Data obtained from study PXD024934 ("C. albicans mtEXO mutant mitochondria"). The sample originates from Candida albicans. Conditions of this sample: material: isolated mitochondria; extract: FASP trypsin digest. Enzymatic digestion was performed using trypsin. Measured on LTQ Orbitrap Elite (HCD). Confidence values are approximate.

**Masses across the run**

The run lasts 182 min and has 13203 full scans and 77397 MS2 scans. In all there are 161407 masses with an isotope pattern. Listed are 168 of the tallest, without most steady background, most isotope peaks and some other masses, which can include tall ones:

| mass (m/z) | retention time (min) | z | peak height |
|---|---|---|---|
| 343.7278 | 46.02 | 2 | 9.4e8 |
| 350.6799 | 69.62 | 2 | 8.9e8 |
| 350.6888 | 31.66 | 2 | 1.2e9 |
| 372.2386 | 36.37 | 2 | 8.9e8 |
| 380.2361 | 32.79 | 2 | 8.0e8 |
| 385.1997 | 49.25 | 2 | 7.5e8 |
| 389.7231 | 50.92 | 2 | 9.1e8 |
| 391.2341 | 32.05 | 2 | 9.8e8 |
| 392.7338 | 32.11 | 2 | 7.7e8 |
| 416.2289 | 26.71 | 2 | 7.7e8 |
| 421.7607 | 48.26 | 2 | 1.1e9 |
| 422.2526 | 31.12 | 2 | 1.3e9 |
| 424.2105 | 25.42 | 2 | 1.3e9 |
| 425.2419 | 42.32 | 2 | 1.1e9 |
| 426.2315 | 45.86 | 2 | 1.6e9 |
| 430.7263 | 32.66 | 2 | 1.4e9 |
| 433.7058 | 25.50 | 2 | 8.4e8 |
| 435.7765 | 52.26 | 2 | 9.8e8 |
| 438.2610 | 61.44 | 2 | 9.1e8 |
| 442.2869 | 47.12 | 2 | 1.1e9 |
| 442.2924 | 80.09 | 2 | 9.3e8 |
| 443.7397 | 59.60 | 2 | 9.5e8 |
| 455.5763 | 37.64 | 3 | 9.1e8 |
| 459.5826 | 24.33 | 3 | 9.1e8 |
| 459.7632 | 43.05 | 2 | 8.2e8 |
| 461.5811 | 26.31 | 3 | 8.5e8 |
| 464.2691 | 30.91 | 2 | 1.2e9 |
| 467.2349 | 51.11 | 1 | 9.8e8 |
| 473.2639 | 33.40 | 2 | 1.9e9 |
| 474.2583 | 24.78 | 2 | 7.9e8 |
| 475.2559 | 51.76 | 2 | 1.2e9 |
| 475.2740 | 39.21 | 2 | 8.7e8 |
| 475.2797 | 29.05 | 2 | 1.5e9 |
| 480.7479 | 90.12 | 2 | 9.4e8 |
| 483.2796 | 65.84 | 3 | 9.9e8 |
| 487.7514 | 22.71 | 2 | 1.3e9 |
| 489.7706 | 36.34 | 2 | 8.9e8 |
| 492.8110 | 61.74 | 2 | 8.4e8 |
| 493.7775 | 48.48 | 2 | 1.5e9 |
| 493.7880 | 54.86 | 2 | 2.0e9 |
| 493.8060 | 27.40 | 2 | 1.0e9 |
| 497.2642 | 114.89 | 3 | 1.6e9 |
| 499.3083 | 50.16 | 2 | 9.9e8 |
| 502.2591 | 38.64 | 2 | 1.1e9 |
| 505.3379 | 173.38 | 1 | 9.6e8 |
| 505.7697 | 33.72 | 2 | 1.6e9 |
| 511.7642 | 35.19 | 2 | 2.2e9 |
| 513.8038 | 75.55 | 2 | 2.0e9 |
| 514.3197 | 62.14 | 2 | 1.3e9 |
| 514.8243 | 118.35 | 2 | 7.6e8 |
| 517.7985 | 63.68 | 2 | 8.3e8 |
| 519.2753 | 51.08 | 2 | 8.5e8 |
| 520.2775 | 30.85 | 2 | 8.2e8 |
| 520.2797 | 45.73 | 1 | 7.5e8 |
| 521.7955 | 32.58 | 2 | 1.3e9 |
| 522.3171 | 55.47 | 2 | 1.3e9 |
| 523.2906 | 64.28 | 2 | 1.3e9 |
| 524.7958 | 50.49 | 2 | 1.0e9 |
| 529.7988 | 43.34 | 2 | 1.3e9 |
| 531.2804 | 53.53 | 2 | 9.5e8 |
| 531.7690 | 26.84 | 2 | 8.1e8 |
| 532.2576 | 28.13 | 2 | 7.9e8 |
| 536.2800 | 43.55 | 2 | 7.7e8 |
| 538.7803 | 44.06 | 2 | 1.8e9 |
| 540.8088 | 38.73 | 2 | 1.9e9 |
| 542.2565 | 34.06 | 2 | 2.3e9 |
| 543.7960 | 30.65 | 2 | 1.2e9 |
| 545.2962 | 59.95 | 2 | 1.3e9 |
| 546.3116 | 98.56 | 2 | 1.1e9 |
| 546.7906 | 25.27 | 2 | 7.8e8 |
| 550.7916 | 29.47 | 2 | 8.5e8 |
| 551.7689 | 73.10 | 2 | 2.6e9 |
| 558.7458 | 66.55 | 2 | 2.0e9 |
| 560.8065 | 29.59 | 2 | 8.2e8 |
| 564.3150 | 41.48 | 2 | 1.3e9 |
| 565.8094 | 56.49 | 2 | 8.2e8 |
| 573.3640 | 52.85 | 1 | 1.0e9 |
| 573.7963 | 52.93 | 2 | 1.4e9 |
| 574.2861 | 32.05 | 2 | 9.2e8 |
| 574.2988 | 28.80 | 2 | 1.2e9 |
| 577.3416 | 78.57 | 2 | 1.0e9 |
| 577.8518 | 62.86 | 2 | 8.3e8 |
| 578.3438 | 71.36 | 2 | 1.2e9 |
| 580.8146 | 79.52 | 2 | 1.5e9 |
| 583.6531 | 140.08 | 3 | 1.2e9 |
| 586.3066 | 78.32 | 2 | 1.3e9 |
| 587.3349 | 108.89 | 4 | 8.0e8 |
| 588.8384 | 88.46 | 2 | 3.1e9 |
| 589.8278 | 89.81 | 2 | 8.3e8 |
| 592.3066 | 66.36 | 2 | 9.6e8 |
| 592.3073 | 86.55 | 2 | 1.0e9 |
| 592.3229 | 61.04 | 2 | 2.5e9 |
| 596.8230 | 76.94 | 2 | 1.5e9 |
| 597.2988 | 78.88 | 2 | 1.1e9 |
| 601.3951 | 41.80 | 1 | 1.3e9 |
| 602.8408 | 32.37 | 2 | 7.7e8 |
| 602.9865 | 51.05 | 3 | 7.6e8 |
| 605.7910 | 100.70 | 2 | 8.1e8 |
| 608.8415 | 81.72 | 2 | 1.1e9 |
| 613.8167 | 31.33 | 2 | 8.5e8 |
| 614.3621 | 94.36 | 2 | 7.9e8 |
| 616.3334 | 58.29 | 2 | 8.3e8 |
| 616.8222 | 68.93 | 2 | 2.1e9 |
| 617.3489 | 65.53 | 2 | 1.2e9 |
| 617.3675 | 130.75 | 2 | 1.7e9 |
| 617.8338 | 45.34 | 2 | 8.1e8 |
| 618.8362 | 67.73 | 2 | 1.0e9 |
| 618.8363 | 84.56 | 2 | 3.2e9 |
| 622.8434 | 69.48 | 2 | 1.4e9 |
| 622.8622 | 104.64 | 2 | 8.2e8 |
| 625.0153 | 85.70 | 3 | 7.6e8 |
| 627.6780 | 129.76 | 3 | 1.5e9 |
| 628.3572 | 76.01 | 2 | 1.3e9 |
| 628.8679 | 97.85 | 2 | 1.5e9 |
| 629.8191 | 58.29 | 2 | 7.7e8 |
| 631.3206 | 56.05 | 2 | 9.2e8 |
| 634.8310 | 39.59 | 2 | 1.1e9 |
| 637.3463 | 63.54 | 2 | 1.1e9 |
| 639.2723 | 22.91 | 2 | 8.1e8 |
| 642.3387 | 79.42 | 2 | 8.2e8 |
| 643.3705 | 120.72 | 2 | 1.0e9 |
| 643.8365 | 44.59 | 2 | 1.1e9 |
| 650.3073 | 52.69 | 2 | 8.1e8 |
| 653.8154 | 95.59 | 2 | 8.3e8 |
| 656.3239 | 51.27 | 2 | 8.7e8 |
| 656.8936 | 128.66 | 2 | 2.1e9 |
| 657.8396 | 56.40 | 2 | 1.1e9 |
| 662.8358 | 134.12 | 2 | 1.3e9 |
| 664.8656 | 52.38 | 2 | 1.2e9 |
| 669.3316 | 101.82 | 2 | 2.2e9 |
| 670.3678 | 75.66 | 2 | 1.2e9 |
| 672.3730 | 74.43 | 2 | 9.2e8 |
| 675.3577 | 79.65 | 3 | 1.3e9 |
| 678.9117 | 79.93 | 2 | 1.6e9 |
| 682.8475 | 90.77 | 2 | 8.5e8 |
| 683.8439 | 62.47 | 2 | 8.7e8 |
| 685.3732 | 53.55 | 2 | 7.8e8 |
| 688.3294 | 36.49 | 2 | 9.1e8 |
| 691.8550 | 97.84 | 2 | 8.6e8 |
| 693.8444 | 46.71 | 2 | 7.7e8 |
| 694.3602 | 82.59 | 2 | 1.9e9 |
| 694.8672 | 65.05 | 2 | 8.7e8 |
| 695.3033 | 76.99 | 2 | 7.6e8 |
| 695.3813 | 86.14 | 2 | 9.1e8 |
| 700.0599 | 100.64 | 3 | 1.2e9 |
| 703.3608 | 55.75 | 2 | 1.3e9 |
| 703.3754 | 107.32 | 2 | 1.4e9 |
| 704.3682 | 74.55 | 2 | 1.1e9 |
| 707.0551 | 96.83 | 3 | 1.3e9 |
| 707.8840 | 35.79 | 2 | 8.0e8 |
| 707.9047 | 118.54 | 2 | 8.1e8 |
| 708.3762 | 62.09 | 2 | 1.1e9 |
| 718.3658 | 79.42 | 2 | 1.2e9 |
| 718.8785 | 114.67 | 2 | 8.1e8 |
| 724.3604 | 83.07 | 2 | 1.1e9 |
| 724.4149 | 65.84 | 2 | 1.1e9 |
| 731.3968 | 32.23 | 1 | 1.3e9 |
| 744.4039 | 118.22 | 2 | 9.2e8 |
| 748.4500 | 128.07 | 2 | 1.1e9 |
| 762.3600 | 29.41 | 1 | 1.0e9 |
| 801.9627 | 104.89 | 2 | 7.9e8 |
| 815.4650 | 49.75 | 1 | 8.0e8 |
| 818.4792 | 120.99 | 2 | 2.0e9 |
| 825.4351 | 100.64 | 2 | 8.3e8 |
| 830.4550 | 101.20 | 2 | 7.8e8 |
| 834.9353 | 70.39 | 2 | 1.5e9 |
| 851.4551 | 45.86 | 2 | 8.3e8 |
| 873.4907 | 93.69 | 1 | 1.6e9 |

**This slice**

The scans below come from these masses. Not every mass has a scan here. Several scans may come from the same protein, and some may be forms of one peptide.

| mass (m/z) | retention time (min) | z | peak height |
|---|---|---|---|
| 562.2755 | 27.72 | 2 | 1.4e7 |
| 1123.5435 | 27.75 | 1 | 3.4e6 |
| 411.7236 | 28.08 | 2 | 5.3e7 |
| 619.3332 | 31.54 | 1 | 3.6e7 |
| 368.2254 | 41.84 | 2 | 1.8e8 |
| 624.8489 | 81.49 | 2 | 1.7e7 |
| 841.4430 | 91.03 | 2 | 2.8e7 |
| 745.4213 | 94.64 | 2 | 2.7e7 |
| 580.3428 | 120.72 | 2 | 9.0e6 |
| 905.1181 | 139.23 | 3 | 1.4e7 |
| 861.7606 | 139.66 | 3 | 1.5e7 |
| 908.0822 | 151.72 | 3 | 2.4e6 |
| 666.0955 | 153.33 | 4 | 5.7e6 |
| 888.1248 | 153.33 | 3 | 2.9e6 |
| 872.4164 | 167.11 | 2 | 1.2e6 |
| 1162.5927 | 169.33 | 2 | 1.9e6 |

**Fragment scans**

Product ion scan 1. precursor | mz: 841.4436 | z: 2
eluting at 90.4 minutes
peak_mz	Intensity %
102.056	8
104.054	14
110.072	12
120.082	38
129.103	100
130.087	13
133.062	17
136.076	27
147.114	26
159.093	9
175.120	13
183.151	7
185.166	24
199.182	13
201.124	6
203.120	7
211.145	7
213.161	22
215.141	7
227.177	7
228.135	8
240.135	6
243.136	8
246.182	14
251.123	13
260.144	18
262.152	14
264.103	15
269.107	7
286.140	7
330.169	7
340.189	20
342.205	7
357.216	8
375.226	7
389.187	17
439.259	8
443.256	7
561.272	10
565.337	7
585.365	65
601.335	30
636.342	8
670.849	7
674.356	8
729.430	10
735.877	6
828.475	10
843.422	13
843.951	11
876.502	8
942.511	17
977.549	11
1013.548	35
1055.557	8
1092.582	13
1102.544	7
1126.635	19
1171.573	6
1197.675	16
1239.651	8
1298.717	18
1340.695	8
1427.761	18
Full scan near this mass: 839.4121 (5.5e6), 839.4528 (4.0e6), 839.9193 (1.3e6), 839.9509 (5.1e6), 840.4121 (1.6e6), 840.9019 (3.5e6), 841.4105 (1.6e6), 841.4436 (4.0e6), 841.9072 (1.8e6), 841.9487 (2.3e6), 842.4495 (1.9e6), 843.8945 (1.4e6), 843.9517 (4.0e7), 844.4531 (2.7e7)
Candidate sequences: {"VLETFDTFKPIESR": "90%"}
Protein: U3 small nucleolar RNA-associated protein 10 (UTP10, Q59ZX6)
Marked peaks: 175.120 y1, 262.152 y2, 601.335 y5, 729.430 y6, 876.502 y7, 977.549 y8, 1092.582 y9, 1239.651 y10, 1340.695 y11, 670.849 y11²⁺, 213.161 b2, 342.205 b3, 443.256 b4, 185.166 a2, 330.169 IES internal, 340.189 PIE internal, 102.056 immonium E, 120.082 immonium F

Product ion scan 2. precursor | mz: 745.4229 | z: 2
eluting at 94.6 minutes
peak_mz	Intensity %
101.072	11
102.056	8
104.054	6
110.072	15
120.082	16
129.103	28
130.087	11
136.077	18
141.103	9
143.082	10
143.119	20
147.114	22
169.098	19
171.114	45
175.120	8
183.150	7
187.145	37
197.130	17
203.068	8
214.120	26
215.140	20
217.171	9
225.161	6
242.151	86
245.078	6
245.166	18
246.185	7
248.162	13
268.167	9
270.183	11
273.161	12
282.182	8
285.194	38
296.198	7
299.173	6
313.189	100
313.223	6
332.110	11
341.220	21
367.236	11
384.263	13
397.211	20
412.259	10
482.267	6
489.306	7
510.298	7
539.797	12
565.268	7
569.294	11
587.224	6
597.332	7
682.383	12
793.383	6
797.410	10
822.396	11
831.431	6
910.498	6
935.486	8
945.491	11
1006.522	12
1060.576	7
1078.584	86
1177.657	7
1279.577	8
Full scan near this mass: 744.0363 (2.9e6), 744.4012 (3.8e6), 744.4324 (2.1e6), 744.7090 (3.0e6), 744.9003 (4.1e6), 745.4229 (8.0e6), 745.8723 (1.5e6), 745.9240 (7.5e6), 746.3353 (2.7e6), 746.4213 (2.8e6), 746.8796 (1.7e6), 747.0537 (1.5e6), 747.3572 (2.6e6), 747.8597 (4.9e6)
Candidate sequences: {"VAAAVPAIDLSYATK": "99%"}
Protein: RNA-binding protein (CAALFM_C304590WA, A0A1D8PK11)
Marked peaks: 147.114 y1, 248.162 y2, 482.267 y4, 569.294 y5, 682.383 y6, 797.410 y7, 910.498 y8, 1078.584 y10, 539.797 y10²⁺, 1177.657 y11, 171.114 b2, 242.151 b3, 313.189 b4, 412.259 b5, 129.103 y1-H2O, 130.087 y1-NH3, 1060.576 y10-H2O, 143.119 a2, 285.194 a4, 384.263 a5, 141.103 PA-CO internal, 143.082 AA internal, 169.098 PA internal, 197.130 VP internal, 214.120 AAA internal, 268.167 AVP internal, 282.182 PAI internal, 397.211 PAID internal, 510.298 PAIDL internal, 597.332 PAIDLS internal, 136.077 immonium Y

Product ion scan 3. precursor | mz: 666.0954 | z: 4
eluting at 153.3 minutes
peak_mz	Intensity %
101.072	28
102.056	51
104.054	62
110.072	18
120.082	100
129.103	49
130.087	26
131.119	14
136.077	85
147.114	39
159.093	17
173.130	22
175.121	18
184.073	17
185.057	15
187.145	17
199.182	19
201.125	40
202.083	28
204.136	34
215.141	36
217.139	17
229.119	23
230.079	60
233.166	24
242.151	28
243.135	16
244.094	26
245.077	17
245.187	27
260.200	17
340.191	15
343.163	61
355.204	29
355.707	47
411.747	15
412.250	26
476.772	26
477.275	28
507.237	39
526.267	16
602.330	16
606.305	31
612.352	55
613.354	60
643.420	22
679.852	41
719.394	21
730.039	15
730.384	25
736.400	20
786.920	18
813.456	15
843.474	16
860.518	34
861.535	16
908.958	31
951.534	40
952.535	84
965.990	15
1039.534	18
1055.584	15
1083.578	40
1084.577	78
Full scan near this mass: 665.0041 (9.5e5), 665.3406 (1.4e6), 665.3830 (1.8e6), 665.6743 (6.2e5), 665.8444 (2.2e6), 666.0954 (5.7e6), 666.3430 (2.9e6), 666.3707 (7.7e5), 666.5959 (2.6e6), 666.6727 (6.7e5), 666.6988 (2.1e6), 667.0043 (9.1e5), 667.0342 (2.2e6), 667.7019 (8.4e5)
Candidate sequences: {"NDLLQFLDETLSSENKHELSSLK isolated at M+1": "90%"}
Protein: U3 small nucleolar RNA-associated protein 10 (UTP10, Q59ZX6)
Marked peaks: 147.114 y1, 260.200 y2, 813.456 y7, 1055.584 y9, 679.852 y12²⁺, 736.400 y13²⁺, 786.920 y14²⁺, 908.958 y16²⁺, 606.305 y16³⁺, 230.079 b2, 343.163 b3, 129.103 y1-H2O, 130.087 y1-NH3, 202.083 a2, 101.072 immonium Q, 102.056 immonium E, 110.072 immonium H, 120.082 immonium F

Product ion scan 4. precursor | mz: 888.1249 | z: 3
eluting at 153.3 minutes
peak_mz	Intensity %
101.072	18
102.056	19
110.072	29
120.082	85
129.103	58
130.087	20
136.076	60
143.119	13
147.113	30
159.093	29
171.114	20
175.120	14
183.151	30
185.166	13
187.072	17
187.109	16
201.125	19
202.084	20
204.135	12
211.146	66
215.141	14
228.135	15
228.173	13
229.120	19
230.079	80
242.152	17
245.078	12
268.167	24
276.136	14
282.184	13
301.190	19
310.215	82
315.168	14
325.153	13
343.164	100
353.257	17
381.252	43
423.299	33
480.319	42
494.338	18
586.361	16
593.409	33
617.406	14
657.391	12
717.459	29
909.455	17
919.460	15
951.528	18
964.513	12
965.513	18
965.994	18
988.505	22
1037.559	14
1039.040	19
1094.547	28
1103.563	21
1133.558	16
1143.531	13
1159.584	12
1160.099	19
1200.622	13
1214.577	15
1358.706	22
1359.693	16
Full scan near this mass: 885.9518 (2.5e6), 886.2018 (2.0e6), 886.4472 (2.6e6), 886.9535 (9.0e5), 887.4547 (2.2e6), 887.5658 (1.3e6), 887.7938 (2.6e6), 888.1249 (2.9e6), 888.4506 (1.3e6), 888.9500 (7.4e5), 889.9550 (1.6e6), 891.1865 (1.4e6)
Candidate sequences: {"NDLLQFLDETLSSEN(deam)KHELSSLK isolated at M+1": "55%", "NDLLQFLDETLSSENKHELSSLK isolated at M+2": "20%", "NDLLQ(deam)FLDETLSSENKHELSSLK isolated at M+1": "10%", "none of these": "15%"}
Deamidation and a 13C precursor both add about 1 Da.
Protein: U3 small nucleolar RNA-associated protein 10 (UTP10, Q59ZX6), if the peptide is right
Marked peaks under the best match: 147.113 y1, 1359.693 y12, 909.455 y16²⁺, 965.994 y17²⁺, 1103.563 y19²⁺, 1160.099 y20²⁺, 230.079 b2, 343.164 b3, 129.103 y1-H2O, 130.087 y1-NH3, 1094.547 y19-H2O²⁺, 325.153 b3-H2O, 202.084 a2, 315.168 a3, 101.072 immonium Q, 102.056 immonium E, 110.072 immonium H, 120.082 immonium F

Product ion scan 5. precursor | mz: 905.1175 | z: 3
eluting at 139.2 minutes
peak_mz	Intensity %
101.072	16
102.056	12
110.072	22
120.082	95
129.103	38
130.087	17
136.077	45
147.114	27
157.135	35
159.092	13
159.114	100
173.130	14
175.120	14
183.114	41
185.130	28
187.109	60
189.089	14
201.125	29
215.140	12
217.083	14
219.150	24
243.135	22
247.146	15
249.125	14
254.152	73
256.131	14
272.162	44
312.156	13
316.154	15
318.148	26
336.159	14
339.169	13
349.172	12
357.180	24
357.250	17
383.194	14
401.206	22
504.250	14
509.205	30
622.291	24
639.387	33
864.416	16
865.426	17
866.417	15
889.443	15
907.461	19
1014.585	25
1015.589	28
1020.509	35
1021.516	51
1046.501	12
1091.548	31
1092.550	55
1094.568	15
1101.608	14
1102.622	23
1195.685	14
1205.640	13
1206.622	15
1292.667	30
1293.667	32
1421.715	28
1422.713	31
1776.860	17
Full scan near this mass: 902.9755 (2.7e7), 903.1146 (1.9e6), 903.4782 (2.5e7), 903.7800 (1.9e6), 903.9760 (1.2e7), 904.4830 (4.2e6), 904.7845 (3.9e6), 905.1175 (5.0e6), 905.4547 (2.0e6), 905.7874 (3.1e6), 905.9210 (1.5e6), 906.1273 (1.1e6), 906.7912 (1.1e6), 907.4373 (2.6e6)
Candidate sequences: {"SVSTFVTDVSSDEYNETLVHELIK isolated at M+1": "90%"}
Protein: U3 small nucleolar RNA-associated protein 10 (UTP10, Q59ZX6)
Marked peaks: 147.114 y1, 639.387 y5, 1195.685 y10, 1776.860 y15, 1046.501 y18²⁺, 187.109 b2, 129.103 y1-H2O, 130.087 y1-NH3, 256.131 b3-H2O, 357.180 b4-H2O, 504.250 b5-H2O, 159.114 a2, 316.154 VTD internal, 318.148 STF-H2O internal, 336.159 STF internal, 102.056 immonium E, 110.072 immonium H, 120.082 immonium F, 136.077 immonium Y

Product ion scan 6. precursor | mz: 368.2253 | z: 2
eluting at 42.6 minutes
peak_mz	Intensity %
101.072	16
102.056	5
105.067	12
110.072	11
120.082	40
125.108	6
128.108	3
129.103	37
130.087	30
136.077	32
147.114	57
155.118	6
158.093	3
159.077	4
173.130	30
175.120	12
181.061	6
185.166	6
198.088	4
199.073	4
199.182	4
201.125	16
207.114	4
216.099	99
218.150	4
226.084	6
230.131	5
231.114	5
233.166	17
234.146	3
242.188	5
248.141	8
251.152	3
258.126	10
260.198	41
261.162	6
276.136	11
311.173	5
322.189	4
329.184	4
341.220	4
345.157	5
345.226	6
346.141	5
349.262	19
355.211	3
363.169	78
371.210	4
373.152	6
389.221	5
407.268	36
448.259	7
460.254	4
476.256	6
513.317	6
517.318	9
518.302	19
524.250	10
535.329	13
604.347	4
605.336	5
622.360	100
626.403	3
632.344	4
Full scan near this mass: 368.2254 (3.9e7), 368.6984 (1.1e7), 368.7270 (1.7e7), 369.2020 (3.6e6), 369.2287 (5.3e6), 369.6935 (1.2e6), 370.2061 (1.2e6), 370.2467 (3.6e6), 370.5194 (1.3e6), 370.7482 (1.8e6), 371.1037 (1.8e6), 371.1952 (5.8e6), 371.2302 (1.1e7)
Candidate sequences: {"GASLFIK": "80%", "none of these": "20%"}
Protein: Hyphally regulated cell wall protein 1 (HYR1, Q5AL03), if the peptide is right
Marked peaks: 147.114 y1, 260.198 y2, 407.268 y3, 216.099 b3, 329.184 b4, 476.256 b5, 129.103 y1-H2O, 130.087 y1-NH3, 242.188 y2-H2O, 198.088 b3-H2O, 311.173 b4-H2O, 101.072 a2, 448.259 a5, 120.082 immonium F

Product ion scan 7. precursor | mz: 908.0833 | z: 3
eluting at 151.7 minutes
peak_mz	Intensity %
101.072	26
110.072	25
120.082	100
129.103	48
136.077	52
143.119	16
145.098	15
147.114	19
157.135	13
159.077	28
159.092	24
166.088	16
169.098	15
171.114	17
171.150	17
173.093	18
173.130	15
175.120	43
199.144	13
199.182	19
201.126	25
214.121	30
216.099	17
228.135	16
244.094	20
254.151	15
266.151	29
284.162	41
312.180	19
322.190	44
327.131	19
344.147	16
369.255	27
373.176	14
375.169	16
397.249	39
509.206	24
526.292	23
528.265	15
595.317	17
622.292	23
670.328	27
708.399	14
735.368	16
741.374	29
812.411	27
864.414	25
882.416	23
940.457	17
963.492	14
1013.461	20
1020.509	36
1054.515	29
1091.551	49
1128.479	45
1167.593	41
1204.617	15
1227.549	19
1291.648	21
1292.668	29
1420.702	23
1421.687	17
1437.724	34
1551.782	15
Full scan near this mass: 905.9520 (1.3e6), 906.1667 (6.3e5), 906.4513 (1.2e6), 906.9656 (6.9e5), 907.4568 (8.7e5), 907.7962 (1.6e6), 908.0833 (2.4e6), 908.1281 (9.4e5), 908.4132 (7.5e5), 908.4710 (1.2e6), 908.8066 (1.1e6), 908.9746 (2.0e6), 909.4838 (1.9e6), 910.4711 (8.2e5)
Candidate sequences: no peptide assigned

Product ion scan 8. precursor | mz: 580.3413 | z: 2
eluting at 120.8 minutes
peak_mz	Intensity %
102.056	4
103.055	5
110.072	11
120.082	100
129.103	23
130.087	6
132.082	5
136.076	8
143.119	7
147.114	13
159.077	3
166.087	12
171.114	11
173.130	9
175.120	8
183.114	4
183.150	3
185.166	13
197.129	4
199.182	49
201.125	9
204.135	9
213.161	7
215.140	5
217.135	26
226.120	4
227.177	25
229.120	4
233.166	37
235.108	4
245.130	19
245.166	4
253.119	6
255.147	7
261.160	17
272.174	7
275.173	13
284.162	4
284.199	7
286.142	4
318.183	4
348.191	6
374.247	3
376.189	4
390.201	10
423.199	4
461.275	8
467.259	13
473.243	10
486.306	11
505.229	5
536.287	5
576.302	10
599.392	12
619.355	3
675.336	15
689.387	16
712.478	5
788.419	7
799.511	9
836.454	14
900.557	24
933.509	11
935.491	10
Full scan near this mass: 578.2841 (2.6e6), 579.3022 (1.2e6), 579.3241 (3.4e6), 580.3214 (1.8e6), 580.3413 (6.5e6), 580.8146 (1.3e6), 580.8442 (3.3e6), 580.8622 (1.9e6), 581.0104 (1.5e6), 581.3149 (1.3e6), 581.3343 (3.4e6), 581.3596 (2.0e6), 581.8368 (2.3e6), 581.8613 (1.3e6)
Candidate sequences: {"LLPFIDLSNK": "99%"}
Protein: U3 small nucleolar RNA-associated protein 10 (UTP10, Q59ZX6)
Marked peaks: 147.114 y1, 261.160 y2, 348.191 y3, 461.275 y4, 576.302 y5, 689.387 y6, 836.454 y7, 933.509 y8, 467.259 y8²⁺, 227.177 b2, 129.103 y1-H2O, 130.087 y1-NH3, 199.182 a2, 376.189 FID internal, 473.243 PFID internal, 120.082 immonium F
Likely co-fragmented peptide: FLTSLITIPR/2 at m/z 580.86, with 175.120 y1, 272.174 y2, 486.306 y4, 599.392 y5, 712.478 y6, 799.511 y7, 900.557 y8

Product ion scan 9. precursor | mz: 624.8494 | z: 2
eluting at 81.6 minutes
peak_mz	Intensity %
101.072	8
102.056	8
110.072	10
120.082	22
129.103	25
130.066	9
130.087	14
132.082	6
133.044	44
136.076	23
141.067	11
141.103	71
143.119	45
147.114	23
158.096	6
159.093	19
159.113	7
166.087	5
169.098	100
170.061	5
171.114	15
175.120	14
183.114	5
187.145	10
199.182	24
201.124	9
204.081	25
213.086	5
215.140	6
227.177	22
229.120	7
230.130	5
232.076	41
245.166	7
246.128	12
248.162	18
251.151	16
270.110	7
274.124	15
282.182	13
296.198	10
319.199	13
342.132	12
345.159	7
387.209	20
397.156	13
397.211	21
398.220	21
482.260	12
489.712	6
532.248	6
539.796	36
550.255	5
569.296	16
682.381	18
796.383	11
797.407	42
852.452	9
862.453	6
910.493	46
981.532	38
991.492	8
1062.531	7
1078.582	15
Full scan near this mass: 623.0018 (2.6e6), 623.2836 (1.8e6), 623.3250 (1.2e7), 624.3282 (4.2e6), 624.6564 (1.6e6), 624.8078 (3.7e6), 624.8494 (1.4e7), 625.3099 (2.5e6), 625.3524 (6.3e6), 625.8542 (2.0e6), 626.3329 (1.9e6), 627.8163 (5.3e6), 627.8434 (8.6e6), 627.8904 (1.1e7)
Relative to scan 2, this peptide measures about 241.15 Da lighter. Recurring here: scan 2's y2, y4, y5, y6, y7, y8, y10 and y10²⁺. Shifted by that mass: scan 2's b5 to 171.114 (b2 here).
Candidate sequences: {"AVPAIDLSYATK": "99%"}
Protein: RNA-binding protein (CAALFM_C304590WA, A0A1D8PK11)
Marked peaks: 147.114 y1, 248.162 y2, 319.199 y3, 482.260 y4, 569.296 y5, 682.381 y6, 797.407 y7, 910.493 y8, 981.532 y9, 1078.582 y10, 539.796 y10²⁺, 171.114 b2, 129.103 y1-H2O, 130.087 y1-NH3, 143.119 a2, 282.182 PAI internal, 397.211 PAID internal, 136.076 immonium Y

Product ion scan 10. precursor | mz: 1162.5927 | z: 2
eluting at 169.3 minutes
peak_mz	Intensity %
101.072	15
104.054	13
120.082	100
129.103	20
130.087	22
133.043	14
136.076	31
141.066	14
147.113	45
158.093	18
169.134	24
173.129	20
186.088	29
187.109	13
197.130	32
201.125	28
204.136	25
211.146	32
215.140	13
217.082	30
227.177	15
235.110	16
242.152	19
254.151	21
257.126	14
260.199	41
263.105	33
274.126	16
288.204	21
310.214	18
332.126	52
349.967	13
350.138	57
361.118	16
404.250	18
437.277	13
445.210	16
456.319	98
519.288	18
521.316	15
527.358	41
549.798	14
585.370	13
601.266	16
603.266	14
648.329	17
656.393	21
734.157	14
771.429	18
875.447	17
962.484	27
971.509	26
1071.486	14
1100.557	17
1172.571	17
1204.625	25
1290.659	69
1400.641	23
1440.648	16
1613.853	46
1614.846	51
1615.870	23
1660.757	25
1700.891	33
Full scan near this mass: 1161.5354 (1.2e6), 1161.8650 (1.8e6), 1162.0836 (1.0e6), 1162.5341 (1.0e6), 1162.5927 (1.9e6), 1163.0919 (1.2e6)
Candidate sequences: {"FDSIC(cam)SPLLSQLSNIEDSIGK isolated at M+1": "99%"}
Protein: U3 small nucleolar RNA-associated protein 10 (UTP10, Q59ZX6)
Marked peaks: 147.113 y1, 204.136 y2, 404.250 y4, 648.329 y6, 875.447 y8, 962.484 y9, 1290.659 y12, 1613.853 y15, 1700.891 y16, 263.105 b2, 350.138 b3, 129.103 y1-H2O, 130.087 y1-NH3, 187.109 y2-NH3, 332.126 b3-H2O, 445.210 b4-H2O, 235.110 a2, 101.072 immonium Q, 120.082 immonium F, 133.043 immonium C(cam), 1614.846 y15 13C

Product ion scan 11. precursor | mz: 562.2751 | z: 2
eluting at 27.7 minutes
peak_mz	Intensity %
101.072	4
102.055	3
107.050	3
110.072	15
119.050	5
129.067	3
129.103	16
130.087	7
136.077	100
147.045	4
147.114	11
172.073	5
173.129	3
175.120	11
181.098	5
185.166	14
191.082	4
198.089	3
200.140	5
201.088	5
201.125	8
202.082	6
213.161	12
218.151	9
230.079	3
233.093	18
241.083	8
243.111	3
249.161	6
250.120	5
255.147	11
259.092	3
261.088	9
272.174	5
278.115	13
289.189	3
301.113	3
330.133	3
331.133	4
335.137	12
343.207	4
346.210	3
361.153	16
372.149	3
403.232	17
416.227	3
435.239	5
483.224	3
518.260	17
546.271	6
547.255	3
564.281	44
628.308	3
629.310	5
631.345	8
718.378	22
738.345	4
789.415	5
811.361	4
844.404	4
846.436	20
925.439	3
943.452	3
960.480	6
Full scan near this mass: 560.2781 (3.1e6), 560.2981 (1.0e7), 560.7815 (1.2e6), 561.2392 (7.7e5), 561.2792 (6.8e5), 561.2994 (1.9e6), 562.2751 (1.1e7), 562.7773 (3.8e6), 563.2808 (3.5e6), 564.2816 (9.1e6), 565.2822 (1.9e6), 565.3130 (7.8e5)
Candidate sequences: {"YNGASIDGGAAK": "99%"}
Protein: RNA-binding protein (CAALFM_C304590WA, A0A1D8PK11)
Marked peaks: 147.114 y1, 218.151 y2, 289.189 y3, 346.210 y4, 403.232 y5, 518.260 y6, 631.345 y7, 718.378 y8, 789.415 y9, 846.436 y10, 960.480 y11, 278.115 b2, 335.137 b3, 129.103 y1-H2O, 130.087 y1-NH3, 200.140 y2-H2O, 201.125 y2-NH3, 943.452 y11-NH3, 261.088 b2-NH3, 250.120 a2, 101.072 GA-CO internal, 129.067 GA internal, 172.073 NG internal, 230.079 DGG internal, 243.111 NGA internal, 301.113 DGGA internal, 136.077 immonium Y

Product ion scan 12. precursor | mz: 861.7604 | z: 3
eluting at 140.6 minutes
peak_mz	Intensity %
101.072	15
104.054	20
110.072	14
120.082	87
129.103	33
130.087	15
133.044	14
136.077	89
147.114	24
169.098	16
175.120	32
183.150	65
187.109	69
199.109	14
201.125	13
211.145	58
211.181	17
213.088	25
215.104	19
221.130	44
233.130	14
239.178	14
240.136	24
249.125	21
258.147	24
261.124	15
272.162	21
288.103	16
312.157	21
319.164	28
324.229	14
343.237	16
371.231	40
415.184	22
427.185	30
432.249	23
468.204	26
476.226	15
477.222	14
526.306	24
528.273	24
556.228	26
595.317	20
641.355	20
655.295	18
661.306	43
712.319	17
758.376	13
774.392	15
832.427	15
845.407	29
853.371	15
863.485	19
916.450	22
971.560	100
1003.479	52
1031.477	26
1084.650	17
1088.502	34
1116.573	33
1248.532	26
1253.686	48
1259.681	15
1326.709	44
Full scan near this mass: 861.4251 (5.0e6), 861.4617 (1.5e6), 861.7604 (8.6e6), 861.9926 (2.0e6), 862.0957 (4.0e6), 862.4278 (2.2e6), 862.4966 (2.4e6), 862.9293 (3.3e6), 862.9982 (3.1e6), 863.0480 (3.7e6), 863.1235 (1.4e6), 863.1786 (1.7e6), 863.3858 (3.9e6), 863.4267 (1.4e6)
Candidate sequences: none found
A peptide near this m/z would explain some peaks: DVPDVDEVGATSAPLLSASYYIGDK/3 at m/z 861.43, with 147.114 y1, 215.104 b2, 312.157 b3, 319.164 y3, 427.185 b4, 758.376 y6, 845.407 y7, 1003.479 y9

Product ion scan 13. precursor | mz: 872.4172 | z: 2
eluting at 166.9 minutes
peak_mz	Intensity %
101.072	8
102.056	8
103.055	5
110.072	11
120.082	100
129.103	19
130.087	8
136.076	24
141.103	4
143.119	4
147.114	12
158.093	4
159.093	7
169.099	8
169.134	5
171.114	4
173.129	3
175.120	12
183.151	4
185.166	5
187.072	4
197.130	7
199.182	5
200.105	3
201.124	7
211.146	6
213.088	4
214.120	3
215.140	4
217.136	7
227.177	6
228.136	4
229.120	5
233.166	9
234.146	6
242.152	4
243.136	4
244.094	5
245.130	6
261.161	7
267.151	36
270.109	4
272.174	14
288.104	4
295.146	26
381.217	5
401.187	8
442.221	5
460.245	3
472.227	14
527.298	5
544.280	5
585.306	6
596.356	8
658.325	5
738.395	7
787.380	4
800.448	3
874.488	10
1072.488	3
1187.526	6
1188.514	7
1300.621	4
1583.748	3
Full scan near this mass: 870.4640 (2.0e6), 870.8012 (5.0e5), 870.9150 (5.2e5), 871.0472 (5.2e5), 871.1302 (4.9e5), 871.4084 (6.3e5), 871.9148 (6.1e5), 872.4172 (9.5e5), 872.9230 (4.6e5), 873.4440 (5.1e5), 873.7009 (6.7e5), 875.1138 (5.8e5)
Candidate sequences: {"FFFLDGDIENYFSK isolated at M+2": "99%"}
Protein: U3 small nucleolar RNA-associated protein 10 (UTP10, Q59ZX6)
Marked peaks: 147.114 y1, 234.146 y2, 381.217 y3, 544.280 y4, 658.325 y5, 787.380 y6, 1072.488 y9, 1187.526 y10, 1300.621 y11, 295.146 b2, 442.221 b3, 129.103 y1-H2O, 130.087 y1-NH3, 267.151 a2, 201.124 LD-CO internal, 215.140 IE-CO internal, 229.120 LD internal, 233.166 FL-CO internal, 243.136 IE internal, 244.094 EN internal, 261.161 FL internal, 102.056 immonium E, 120.082 immonium F, 136.076 immonium Y

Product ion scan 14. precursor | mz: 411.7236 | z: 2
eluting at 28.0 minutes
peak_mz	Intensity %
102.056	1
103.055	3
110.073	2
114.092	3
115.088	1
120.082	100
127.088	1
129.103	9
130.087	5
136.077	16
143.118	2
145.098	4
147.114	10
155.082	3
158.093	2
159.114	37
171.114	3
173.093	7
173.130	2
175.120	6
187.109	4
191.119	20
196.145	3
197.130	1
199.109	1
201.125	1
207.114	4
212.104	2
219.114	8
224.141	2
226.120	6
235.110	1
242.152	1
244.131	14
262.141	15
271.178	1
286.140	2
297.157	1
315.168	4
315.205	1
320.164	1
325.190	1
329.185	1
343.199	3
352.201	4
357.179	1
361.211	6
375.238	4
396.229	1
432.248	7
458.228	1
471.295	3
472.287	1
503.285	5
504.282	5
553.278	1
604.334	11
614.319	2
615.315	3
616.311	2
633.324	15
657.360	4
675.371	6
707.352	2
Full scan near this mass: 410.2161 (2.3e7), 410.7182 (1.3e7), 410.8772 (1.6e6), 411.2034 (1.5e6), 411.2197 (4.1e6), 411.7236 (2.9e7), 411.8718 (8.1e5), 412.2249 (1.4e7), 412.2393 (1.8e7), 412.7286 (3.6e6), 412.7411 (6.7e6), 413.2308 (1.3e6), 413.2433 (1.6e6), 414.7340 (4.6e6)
Candidate sequences: {"FATAAVDK": "99%"}
Protein: RNA-binding protein (CAALFM_C304590WA, A0A1D8PK11)
Marked peaks: 147.114 y1, 262.141 y2, 361.211 y3, 432.248 y4, 503.285 y5, 604.334 y6, 675.371 y7, 219.114 b2, 320.164 b3, 129.103 y1-H2O, 130.087 y1-NH3, 244.131 y2-H2O, 343.199 y3-H2O, 657.360 y7-H2O, 329.185 y7-H2O²⁺, 191.119 a2, 143.118 AV-CO internal, 145.098 AT-CO internal, 155.082 AT-H2O internal, 171.114 AV internal, 173.093 AT internal, 242.152 AAV internal, 286.140 AVD internal, 315.168 ATAA internal, 357.179 AAVD internal, 120.082 immonium F

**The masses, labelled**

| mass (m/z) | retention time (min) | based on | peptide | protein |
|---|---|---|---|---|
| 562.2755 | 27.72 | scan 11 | YNGASIDGGAAK | RNA-binding protein (A0A1D8PK11) |
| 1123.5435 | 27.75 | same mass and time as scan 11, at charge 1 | YNGASIDGGAAK | RNA-binding protein (A0A1D8PK11) |
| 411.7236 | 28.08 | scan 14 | FATAAVDK | RNA-binding protein (A0A1D8PK11) |
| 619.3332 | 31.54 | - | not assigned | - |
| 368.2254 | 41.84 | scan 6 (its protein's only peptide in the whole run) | GASLFIK (uncertain) | HYR1, if the peptide is right (rests on one peptide) |
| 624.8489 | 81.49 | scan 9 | AVPAIDLSYATK | RNA-binding protein (A0A1D8PK11) |
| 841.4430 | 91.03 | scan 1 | VLETFDTFKPIESR | UTP10 |
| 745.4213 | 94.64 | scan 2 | VAAAVPAIDLSYATK | RNA-binding protein (A0A1D8PK11) |
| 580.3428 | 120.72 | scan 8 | LLPFIDLSNK | UTP10 |
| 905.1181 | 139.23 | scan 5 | SVSTFVTDVSSDEYNETLVHELIK isolated at M+1 | UTP10 |
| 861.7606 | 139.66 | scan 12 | not assigned | - |
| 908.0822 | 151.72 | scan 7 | not assigned | - |
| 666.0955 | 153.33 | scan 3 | NDLLQFLDETLSSENKHELSSLK isolated at M+1 | UTP10 |
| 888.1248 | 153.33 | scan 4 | NDLLQFLDETLSSEN(deam)KHELSSLK isolated at M+1 (uncertain) | UTP10, if the peptide is right |
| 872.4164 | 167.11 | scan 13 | FFFLDGDIENYFSK isolated at M+2 | UTP10 |
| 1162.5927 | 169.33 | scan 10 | FDSIC(cam)SPLLSQLSNIEDSIGK isolated at M+1 | UTP10 |

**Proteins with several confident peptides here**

- Scans 1, 3, 5, 8, 10 and 13: 6 peptides of U3 small nucleolar RNA-associated protein 10 (UTP10, Q59ZX6). These scans cover residues 374-383, 714-727, 790-803, 1179-1201, 1692-1712 and 1717-1740 of its 1818 residues. Scan 4 may belong here too.
- Scans 2, 9, 11 and 14: 4 peptides of RNA-binding protein (CAALFM_C304590WA, A0A1D8PK11). These scans cover residues 61-75 and 127-146 of its 227 residues.